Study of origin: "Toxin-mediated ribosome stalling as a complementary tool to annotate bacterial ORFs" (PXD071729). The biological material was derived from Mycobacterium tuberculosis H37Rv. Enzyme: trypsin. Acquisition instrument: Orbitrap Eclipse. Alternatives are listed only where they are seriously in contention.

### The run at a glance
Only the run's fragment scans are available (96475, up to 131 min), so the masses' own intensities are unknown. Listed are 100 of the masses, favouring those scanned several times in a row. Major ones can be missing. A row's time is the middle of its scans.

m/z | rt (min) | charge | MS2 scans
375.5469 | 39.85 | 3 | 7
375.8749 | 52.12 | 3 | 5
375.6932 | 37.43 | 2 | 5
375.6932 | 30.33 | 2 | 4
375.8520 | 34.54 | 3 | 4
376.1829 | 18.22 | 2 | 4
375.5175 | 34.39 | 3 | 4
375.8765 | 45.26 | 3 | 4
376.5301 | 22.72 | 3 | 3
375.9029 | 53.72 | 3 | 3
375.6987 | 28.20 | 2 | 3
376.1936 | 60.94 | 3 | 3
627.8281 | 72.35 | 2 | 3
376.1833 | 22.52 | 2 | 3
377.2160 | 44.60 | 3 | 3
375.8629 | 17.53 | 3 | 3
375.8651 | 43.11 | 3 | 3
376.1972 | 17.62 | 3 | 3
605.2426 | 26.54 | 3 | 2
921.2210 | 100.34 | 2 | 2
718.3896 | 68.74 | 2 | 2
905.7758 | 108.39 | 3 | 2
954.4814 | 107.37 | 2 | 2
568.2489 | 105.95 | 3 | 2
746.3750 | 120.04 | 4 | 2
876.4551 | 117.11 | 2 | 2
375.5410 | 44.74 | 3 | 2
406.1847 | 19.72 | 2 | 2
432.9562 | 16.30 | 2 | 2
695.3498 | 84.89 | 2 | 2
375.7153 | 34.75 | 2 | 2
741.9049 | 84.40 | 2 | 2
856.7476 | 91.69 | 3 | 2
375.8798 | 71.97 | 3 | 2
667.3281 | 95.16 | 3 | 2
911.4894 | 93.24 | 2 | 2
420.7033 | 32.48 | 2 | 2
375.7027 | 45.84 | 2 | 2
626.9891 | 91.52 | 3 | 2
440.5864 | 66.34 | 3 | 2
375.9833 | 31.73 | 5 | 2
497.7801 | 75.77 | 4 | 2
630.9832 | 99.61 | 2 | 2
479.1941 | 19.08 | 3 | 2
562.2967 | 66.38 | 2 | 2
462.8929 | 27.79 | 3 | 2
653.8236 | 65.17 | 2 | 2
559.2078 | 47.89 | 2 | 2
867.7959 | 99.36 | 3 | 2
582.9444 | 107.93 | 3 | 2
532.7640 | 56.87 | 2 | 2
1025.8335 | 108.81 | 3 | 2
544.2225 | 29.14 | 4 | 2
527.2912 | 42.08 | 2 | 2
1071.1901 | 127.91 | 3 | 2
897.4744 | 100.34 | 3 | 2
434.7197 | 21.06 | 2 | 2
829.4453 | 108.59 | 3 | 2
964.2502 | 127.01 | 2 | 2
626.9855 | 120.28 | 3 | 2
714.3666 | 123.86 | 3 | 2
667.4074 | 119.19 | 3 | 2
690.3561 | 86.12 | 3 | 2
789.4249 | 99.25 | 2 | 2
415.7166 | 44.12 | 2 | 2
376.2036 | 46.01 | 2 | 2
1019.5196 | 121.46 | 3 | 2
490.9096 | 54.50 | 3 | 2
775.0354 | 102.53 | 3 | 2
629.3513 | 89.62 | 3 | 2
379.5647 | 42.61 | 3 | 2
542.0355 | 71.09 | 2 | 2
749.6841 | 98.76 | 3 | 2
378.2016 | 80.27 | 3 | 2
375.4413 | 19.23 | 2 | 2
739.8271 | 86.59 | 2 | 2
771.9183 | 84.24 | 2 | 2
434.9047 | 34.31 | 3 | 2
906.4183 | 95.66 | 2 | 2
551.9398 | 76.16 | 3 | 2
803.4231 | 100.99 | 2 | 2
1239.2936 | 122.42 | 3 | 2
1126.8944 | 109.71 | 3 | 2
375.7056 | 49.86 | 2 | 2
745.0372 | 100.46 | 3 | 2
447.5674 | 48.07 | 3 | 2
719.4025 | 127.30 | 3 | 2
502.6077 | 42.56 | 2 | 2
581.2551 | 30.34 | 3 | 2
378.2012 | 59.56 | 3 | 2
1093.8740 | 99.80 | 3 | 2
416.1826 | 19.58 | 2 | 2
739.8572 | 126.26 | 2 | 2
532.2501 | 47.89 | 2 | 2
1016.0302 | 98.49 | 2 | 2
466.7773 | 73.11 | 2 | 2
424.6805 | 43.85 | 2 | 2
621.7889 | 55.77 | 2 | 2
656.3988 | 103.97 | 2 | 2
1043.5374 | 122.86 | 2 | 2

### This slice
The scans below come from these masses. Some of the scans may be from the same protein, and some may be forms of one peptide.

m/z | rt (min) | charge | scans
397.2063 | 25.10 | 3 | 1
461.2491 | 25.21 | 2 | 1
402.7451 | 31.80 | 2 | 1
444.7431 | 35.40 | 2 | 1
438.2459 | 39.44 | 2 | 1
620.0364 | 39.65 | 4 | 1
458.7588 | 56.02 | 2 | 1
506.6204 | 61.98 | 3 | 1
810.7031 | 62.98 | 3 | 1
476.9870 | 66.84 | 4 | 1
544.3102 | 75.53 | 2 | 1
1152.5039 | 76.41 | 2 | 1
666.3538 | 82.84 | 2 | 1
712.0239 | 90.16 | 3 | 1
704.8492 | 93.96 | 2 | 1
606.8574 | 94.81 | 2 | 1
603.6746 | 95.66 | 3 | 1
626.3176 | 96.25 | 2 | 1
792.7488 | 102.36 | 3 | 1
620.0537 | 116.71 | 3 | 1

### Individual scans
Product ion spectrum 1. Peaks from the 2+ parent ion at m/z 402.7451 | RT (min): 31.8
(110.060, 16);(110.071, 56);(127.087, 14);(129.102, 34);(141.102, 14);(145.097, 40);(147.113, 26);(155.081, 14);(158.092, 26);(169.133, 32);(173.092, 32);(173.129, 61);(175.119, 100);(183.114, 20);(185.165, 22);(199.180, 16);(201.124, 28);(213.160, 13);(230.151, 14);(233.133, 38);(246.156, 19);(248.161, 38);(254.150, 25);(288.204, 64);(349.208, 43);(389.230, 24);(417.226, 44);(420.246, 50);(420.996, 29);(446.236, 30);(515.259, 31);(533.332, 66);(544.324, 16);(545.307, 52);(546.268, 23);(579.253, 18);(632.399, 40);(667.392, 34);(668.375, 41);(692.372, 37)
Peptide call: ATVLATTK - 0.99
Source protein: Uncharacterized protein Rv1366 (Rv1366, P9WLZ5)
Marked peaks:
533.332,y(5)
420.246,y(4)
349.208,y(3)
145.097,a(2)
632.399,y(6)
248.161,y(2)
129.102,y(1)-H2O
173.092,b(2)
147.113,y(1)
254.150,b(3)-H2O
230.151,y(2)-H2O
155.081,b(2)-H2O

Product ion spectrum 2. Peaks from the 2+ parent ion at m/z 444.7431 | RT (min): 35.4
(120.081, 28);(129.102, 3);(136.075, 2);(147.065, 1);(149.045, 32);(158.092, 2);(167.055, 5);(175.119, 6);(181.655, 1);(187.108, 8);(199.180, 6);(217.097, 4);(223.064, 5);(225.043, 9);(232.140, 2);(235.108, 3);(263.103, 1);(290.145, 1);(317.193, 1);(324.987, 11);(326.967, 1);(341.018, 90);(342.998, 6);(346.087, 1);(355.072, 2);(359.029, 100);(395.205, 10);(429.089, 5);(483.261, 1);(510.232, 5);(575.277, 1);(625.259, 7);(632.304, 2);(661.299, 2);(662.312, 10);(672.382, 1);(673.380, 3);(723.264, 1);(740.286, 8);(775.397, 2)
Peptide call: LLSEEAAR - 0.90
Source protein: Ribonuclease VapC11 (vapC11, P9WFA5)
Marked peaks:
662.312,y(6)
175.119,y(1)
199.180,a(2)
158.092,y(1)-NH3
775.397,y(7)
575.277,y(5)
317.193,y(3)
Probably mixed in: FDDDYGR [z=2] - y(2) 232.140, b(2) 263.103, y(3) 395.205, y(4) 510.232, y(5) 625.259, y(6) 740.286

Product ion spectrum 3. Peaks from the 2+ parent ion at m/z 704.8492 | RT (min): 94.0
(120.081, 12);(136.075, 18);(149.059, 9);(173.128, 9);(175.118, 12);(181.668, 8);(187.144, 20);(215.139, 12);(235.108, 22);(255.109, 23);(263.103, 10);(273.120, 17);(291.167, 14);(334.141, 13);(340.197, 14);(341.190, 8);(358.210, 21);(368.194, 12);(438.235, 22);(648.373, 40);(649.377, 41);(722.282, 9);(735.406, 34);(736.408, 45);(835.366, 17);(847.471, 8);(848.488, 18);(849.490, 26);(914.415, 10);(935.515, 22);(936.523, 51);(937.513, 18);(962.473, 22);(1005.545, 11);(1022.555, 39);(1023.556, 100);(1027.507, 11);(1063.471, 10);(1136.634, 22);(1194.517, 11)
Peptide call: DFALC(cam)VQSALER - 0.90
Source protein: Conserved protein (Rv1455, O53147)
Marked peaks:
962.473,y(8)
235.108,a(2)
334.141,b(3)
175.118,y(1)
120.081,imm(F)
263.103,b(2)
Probably mixed in: AGGSLSSLSPLFGSK [z=2] - b(4) 273.120, y(3) 291.167, y(4) 438.235, y(6) 648.373, y(7) 735.406, y(8) 848.488, y(9) 935.515, y(10) 1022.555

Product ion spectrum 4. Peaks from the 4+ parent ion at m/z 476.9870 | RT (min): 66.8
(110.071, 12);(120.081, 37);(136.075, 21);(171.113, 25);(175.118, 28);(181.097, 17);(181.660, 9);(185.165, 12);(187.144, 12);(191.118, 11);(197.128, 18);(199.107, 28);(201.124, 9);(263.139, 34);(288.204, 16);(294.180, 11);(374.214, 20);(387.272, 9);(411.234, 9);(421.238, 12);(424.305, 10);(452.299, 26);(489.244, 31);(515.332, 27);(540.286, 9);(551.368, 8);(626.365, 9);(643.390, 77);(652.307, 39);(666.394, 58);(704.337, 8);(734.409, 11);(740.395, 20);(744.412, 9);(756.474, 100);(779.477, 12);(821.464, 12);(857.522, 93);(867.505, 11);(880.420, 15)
Peptide call: EIADHFGADQPAIHDLR - 0.90
Source protein: Uncharacterized protein Rv1366 (Rv1366, P9WLZ5)
Marked peaks:
120.081,imm(F)
175.118,y(1)
288.204,y(2)
110.071,imm(H)
821.464,y(7)
411.234,y(7)(2+)
540.286,y(4)
Probably mixed in: RVPVVDIYDAQR [z=3] - y(3) 374.214, b(4) 452.299, y(4) 489.244, b(5) 551.368, y(5) 652.307, b(6) 666.394, b(7) 779.477

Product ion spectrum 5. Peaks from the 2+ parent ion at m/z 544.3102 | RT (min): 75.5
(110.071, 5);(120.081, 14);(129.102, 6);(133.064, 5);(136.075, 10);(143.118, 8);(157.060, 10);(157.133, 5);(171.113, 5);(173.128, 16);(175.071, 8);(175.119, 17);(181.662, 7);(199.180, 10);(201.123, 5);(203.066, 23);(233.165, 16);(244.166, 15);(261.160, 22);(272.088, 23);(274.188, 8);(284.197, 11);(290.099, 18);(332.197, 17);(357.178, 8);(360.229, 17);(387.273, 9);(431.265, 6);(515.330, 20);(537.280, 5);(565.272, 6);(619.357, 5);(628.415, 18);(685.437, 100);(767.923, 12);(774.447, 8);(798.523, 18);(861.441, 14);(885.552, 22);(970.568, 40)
Peptide call: SDSLGLQIVR - 0.99
Source protein: Sensor histidine kinase PdtaS (pdtaS, P9WGL5)
Marked peaks:
685.437,y(6)
272.088,b(3)-H2O
203.066,b(2)
885.552,y(8)
515.330,y(4)
798.523,y(7)
628.415,y(5)
290.099,b(3)
175.119,y(1)
173.128,internal SL-CO
284.197,internal LGL
387.273,y(3)
274.188,y(2)
175.071,a(2)
143.118,internal LG-CO
171.113,internal LG
201.123,internal SL

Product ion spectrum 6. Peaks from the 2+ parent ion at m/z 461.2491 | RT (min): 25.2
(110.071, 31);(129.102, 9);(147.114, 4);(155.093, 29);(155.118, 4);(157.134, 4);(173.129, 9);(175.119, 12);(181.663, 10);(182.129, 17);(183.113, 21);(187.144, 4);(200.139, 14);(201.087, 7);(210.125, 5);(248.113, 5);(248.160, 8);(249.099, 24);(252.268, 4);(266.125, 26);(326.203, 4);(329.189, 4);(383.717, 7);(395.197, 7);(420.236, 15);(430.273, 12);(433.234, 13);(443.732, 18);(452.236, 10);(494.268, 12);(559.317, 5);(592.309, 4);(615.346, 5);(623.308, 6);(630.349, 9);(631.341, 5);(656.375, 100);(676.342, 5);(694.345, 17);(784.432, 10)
Peptide call: HQPELAAR - 0.99
Source protein: Sensor histidine kinase PdtaS (pdtaS, P9WGL5)
Marked peaks:
656.375,y(6)
110.071,imm(H)
266.125,b(2)
249.099,b(2)-NH3
175.119,y(1)
784.432,y(7)
383.717,y(7)-H2O(2+)
248.113,b(2)-H2O
676.342,b(6)
559.317,y(5)
Probably mixed in: QVAEVM(ox)TK [z=2] - y(1) 147.114, y(2) 248.160, y(3) 395.197, y(4) 494.268, y(5) 623.308, y(6) 694.345

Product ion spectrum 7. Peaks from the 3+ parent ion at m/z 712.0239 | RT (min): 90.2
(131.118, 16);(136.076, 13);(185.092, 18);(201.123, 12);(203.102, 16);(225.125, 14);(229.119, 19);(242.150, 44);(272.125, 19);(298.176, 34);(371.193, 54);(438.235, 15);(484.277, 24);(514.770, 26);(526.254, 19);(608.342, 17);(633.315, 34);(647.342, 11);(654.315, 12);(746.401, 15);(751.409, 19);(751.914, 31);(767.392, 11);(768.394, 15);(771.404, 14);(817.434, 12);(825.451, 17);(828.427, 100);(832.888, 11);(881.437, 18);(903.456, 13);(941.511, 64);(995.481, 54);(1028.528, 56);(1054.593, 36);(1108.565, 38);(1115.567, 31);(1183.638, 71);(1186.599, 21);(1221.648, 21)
Peptide call: LDVDGVVSYASPNALSAYHR - 0.90
Source protein: Sensor histidine kinase PdtaS (pdtaS, P9WGL5)
Marked peaks:
1028.528,y(9)
633.315,y(5)
1115.567,y(10)
514.770,y(9)(2+)
1186.599,y(11)
272.125,internal VDG
229.119,b(2)
746.401,y(6)
768.394,y(14)(2+)
136.076,imm(Y)
201.123,a(2)
817.434,y(7)
767.392,b(8)-H2O
Probably mixed in: LQELIGYGLYAGK [z=2] - b(2) 242.150, b(3) 371.193, y(4) 438.235, b(4) 484.277, y(6) 608.342, y(7) 771.404, y(8) 828.427, y(9) 941.511, y(10) 1054.593, y(11) 1183.638

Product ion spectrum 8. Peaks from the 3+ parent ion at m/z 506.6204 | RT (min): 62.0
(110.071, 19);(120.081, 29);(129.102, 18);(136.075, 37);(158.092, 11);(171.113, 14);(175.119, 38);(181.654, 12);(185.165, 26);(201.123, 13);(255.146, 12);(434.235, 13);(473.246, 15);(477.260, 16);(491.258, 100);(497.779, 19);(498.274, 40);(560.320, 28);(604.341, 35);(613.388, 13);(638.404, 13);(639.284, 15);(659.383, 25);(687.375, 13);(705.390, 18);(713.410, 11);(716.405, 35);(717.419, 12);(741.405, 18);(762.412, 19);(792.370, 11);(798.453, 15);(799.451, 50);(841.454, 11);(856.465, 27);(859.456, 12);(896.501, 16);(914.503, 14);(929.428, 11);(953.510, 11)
Peptide call: KGQVFVGPTIGTGTR - 0.99
Source protein: Conserved protein (Rv1455, O53147)
Marked peaks:
491.258,y(5)
175.119,y(1)
604.341,y(6)
716.405,b(7)
120.081,imm(F)
560.320,b(5)
659.383,b(6)
705.390,y(7)
896.501,b(9)-H2O
473.246,y(5)-H2O
914.503,b(9)
171.113,internal IG
687.375,y(7)-H2O
434.235,y(4)
859.456,y(9)
841.454,y(9)-H2O
158.092,y(1)-NH3

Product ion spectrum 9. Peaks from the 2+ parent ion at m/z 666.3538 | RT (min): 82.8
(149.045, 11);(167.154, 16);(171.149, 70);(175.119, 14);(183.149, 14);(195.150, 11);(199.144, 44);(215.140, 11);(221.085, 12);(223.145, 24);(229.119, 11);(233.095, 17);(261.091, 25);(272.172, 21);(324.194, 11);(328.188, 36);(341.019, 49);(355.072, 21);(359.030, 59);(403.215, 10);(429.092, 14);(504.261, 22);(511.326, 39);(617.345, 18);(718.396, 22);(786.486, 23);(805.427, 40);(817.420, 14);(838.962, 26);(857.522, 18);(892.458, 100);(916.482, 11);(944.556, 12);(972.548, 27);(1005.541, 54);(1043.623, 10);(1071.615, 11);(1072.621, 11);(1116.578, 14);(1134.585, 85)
Peptide call: MEVDAGGATVLLR - 0.90
Source protein: Sensor histidine kinase PdtaS (pdtaS, P9WGL5)
Marked peaks:
972.548,y(10)
261.091,b(2)
786.486,y(8)
857.522,y(9)
233.095,a(2)
175.119,y(1)
1072.621,y(11) M+1
1071.615,y(11)

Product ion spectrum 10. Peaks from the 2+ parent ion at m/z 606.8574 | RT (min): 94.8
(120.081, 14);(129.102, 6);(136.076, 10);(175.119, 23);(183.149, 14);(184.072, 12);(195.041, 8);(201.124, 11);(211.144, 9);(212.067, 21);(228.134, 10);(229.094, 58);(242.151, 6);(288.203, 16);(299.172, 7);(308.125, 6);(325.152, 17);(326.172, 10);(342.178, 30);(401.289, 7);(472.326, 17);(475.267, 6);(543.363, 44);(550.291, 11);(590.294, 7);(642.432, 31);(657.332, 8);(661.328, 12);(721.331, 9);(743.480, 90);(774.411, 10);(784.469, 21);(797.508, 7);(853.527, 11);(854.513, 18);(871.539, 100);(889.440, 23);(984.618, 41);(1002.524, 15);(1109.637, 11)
Peptide call: NNLQTVAALLR - 0.99
Source protein: Sensor histidine kinase PdtaS (pdtaS, P9WGL5)
Marked peaks:
871.539,y(8)
743.480,y(7)
229.094,b(2)
543.363,y(5)
984.618,y(9)
642.432,y(6)
342.178,b(3)
175.119,y(1)
212.067,b(2)-NH3
854.513,y(8)-NH3
472.326,y(4)
325.152,b(3)-NH3
288.203,y(2)
853.527,y(8)-H2O
201.124,internal TV
228.134,internal NL
401.289,y(3)
242.151,internal LQ

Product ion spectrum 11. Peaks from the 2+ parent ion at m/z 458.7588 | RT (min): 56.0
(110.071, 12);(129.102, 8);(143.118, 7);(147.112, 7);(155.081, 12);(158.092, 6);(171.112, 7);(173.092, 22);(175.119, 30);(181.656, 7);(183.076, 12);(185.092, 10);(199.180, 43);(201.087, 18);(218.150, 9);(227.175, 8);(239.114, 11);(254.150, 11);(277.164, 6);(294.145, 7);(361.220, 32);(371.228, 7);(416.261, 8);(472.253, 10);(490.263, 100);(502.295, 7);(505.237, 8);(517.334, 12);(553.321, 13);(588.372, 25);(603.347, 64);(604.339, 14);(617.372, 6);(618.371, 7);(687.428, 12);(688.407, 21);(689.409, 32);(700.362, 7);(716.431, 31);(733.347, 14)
Peptide call: EALIESVR - 0.99
Source protein: Sensor histidine kinase PdtaS (pdtaS, P9WGL5)
Marked peaks:
490.263,y(4)
603.347,y(5)
199.180,internal LI-CO
361.220,y(3)
716.431,y(6)
175.119,y(1)
173.092,a(2)
201.087,b(2)
183.076,b(2)-H2O
472.253,y(4)-H2O
227.175,internal LI
158.092,y(1)-NH3

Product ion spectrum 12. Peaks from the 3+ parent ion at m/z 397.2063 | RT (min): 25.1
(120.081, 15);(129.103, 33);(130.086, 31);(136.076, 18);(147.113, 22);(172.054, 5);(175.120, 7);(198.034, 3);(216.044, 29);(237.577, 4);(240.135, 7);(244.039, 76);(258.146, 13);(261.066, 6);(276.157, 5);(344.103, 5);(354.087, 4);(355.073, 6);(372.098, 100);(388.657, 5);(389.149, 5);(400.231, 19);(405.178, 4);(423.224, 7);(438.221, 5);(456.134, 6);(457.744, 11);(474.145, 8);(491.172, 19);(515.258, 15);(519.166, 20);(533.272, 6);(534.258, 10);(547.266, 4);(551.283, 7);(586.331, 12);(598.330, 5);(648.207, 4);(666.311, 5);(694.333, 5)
Peptide call: RSGHLETAYR - 0.40 or none of these - 0.60
Source protein: Sensor histidine kinase PdtaS (pdtaS, P9WGL5), if the peptide is right
Marked peaks:
136.076,imm(Y)
175.120,y(1)
276.157,b(5)(2+)
438.221,b(4)

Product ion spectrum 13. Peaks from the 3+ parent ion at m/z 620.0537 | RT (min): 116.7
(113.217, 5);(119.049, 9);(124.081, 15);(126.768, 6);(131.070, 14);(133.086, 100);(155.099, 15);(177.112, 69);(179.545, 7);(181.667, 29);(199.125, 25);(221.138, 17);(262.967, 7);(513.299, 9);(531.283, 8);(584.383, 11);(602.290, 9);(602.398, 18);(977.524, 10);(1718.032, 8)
Peptide call: unassigned

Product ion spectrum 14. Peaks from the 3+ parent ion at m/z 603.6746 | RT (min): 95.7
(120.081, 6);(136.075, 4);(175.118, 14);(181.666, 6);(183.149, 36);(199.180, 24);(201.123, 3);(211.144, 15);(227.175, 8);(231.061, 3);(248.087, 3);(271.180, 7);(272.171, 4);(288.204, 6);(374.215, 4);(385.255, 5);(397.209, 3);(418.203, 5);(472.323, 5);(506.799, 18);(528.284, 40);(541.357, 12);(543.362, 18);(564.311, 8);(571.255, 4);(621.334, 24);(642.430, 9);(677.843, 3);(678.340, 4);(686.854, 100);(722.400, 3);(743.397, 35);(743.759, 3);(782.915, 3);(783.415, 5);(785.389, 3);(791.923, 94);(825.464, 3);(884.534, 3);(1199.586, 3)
Peptide call: ILPIMNDVASVDRPIR - 0.99
Source protein: Sensor histidine kinase PdtaS (pdtaS, P9WGL5)
Marked peaks:
686.854,y(12)(2+)
791.923,y(14)(2+)
528.284,y(14)(3+)
183.149,internal LP-CO
743.397,y(13)(2+)
199.180,a(2)
621.334,y(11)(2+)
506.799,y(9)(2+)
211.144,internal LP
175.118,y(1)
541.357,y(4)
564.311,y(10)(2+)
227.175,b(2)
271.180,y(4)(2+)
288.204,y(2)
783.415,y(14)-NH3(2+)
385.255,y(3)
571.255,internal PIMND
678.340,y(12)-NH3(2+)
825.464,y(7)-NH3
782.915,y(14)-H2O(2+)
677.843,y(12)-H2O(2+)
Probably mixed in: DDQPLADTANQVALAIR [z=3] - b(2) 231.061, y(4) 472.323, y(5) 543.362, y(6) 642.430, y(8) 884.534

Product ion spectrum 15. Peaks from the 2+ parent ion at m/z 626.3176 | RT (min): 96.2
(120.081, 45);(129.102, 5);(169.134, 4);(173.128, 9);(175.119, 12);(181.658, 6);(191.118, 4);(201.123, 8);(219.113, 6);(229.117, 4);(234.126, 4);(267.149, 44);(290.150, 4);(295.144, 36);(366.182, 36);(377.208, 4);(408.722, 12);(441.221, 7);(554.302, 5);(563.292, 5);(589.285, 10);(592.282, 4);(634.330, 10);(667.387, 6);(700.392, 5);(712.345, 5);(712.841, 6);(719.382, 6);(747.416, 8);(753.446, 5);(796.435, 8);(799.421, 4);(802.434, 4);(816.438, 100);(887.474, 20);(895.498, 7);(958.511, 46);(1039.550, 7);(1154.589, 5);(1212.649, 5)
Peptide call: LDEFLAWTTR - 0.80 or none of these - 0.20
Source protein: Conserved protein (Rv1455, O53147), if the peptide is right
Marked peaks:
120.081,imm(F)
175.119,y(1)
634.330,y(5)
747.416,y(6)
201.123,a(2)
563.292,y(4)
229.117,b(2)

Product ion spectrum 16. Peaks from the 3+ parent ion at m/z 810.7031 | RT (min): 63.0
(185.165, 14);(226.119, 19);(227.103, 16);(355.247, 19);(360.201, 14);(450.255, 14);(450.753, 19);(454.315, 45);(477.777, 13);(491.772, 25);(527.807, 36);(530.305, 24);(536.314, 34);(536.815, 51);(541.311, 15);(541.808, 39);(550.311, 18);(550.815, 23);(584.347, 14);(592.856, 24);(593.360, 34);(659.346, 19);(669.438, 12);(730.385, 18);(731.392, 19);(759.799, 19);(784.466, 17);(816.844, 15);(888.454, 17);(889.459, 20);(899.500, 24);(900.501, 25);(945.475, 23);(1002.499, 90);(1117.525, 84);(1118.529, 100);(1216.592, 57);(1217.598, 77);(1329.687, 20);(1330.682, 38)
Peptide call: NTTDHHHDDETTNITNQLVQP - 0.60 or none of these - 0.40
Source protein: Putative lipoprotein LppJ (lppJ, P9WK77), if the peptide is right
Marked peaks:
226.119,y(2)-H2O
759.799,b(13)(2+)
227.103,y(2)-NH3
584.347,y(5)
Probably mixed in: RVVVSKDDTVIVDGGGTAEAVANR [z=3] - b(3) 355.247, y(3) 360.201, b(4) 454.315, y(5) 530.305, y(6) 659.346, b(6) 669.438, y(7) 730.385, b(7) 784.466, y(9) 888.454, b(8) 899.500, y(10) 945.475, y(11) 1002.499, y(12) 1117.525, y(13) 1216.592

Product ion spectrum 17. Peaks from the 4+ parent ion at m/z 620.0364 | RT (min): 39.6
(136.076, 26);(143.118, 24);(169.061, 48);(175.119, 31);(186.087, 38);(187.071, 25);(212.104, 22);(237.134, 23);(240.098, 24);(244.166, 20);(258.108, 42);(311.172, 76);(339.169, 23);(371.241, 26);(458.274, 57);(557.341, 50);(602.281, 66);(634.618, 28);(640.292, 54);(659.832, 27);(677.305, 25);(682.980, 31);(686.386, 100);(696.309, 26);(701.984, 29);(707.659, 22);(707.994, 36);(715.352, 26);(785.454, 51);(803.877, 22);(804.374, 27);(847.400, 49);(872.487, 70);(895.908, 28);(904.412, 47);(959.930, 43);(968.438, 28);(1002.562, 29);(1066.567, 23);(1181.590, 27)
Peptide call: EGAVGQQNSC(cam)QHDGHSVEVSPVR - 0.99
Source protein: Sensor histidine kinase PdtaS (pdtaS, P9WGL5)
Marked peaks:
686.386,y(6)
872.487,y(8)
458.274,y(4)
785.454,y(7)
557.341,y(5)
847.400,y(15)(2+)
169.061,b(2)-H2O
904.412,y(16)(2+)
959.930,y(17)-NH3(2+)
258.108,b(3)
186.087,internal GQ
707.994,y(19)(3+) M+1
175.119,y(1)
895.908,y(16)-NH3(2+)
968.438,y(17)(2+)
1181.590,y(11)
804.374,y(14)(2+) M+1
659.832,y(12)(2+)
715.352,y(13)-NH3(2+)
371.241,y(3)
187.071,b(2)
240.098,b(3)-H2O
1066.567,y(10)
339.169,b(4)-H2O
707.659,y(19)(3+)
803.877,y(14)(2+)

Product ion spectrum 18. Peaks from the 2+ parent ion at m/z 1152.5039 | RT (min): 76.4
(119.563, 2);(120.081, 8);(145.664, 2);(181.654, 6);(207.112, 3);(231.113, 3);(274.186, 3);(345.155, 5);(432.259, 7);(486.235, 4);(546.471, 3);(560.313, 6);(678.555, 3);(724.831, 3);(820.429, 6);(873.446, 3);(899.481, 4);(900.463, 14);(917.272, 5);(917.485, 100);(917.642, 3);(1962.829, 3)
Peptide call: AGFSFTSC(cam)NDQGDPPYQGTVR - 0.90
Source protein: Putative lipoprotein LppJ (lppJ, P9WK77)
Marked peaks:
917.485,y(8)
900.463,y(8)-NH3
120.081,imm(F)
432.259,y(4)
820.429,y(7)
560.313,y(5)
345.155,b(4)-H2O
899.481,y(8)-H2O
486.235,internal PPYQ
274.186,y(2)

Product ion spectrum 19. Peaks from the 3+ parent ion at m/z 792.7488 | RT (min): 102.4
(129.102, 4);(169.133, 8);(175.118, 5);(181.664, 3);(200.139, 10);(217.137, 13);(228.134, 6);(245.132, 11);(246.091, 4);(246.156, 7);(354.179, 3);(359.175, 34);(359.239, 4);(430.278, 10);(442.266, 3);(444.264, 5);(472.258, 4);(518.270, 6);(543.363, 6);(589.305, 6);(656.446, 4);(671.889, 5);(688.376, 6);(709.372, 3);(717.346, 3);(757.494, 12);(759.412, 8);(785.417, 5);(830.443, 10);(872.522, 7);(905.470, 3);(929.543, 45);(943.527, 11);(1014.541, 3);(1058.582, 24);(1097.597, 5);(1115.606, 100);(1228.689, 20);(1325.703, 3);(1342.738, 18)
Peptide call: MLYALAVGENGGAAESLWALLAR - 0.80 or none of these - 0.20
Marked peaks:
929.543,y(8)
1058.582,y(9)
217.137,a(2)
245.132,b(2)
246.156,y(2)
228.134,internal AVG
543.363,y(5)
175.118,y(1)
359.239,y(3)

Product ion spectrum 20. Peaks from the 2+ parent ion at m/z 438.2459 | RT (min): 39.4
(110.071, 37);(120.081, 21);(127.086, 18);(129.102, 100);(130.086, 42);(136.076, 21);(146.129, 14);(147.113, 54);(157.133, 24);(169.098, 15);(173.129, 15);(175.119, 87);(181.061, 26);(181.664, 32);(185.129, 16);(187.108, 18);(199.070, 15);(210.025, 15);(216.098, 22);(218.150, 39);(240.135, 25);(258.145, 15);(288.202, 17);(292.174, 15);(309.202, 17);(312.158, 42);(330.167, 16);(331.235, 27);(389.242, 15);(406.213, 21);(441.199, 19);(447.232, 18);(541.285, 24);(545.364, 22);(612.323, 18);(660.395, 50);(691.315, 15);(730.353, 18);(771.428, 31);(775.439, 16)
Peptide call: SQDTLLAK - 0.99
Source protein: Uncharacterized protein Rv1366 (Rv1366, P9WLZ5)
Marked peaks:
129.102,y(1)-H2O
147.113,y(1)
660.395,y(6)
130.086,y(1)-NH3
312.158,internal DTL-H2O
218.150,y(2)
771.428,y(7)-NH3
331.235,y(3)
545.364,y(5)
216.098,b(2)
330.167,internal DTL
199.070,b(2)-NH3

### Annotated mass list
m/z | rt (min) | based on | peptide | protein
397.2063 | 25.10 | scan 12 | RSGHLETAYR (only a guess) | pdtaS, if the peptide is right
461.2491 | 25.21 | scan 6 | HQPELAAR | pdtaS
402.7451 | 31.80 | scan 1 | ATVLATTK | Rv1366
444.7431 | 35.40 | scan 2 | LLSEEAAR | vapC11
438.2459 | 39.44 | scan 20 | SQDTLLAK | Rv1366
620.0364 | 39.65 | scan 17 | EGAVGQQNSC(cam)QHDGHSVEVSPVR | pdtaS
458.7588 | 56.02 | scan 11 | EALIESVR | pdtaS
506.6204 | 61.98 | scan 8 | KGQVFVGPTIGTGTR | Conserved protein (O53147)
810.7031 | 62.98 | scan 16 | NTTDHHHDDETTNITNQLVQP (uncertain) | lppJ, if the peptide is right
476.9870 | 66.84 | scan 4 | EIADHFGADQPAIHDLR | Rv1366
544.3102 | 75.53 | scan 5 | SDSLGLQIVR | pdtaS
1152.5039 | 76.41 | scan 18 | AGFSFTSC(cam)NDQGDPPYQGTVR | lppJ
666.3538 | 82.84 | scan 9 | MEVDAGGATVLLR | pdtaS
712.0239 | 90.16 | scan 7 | LDVDGVVSYASPNALSAYHR | pdtaS
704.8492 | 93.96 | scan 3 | DFALC(cam)VQSALER | Conserved protein (O53147)
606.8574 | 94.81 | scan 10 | NNLQTVAALLR | pdtaS
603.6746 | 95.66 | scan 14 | ILPIMNDVASVDRPIR | pdtaS
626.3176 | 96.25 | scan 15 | LDEFLAWTTR (uncertain) | Conserved protein (O53147), if the peptide is right
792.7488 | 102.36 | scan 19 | MLYALAVGENGGAAESLWALLAR (uncertain) | -
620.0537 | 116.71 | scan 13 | unlabelled | -

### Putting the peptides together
- Scans 1, 4 and 20: 3 peptides of Uncharacterized protein Rv1366 (Rv1366, P9WLZ5). These scans cover residues 80-87, 122-138 and 249-256 of its 273 residues.
- Scans 3 and 8: 2 peptides of Conserved protein (Rv1455, O53147). These scans cover residues 126-140 and 265-276 of its 287 residues. Scan 15 may belong here too.
- Scans 5, 6, 7, 9, 10, 11, 14 and 17: 8 peptides of Sensor histidine kinase PdtaS (pdtaS, P9WGL5). These scans cover residues 95-117, 129-136, 184-203, 249-261, 307-317, 330-337, 366-381 and 455-464 of its 501 residues. Scan 12 may belong here too.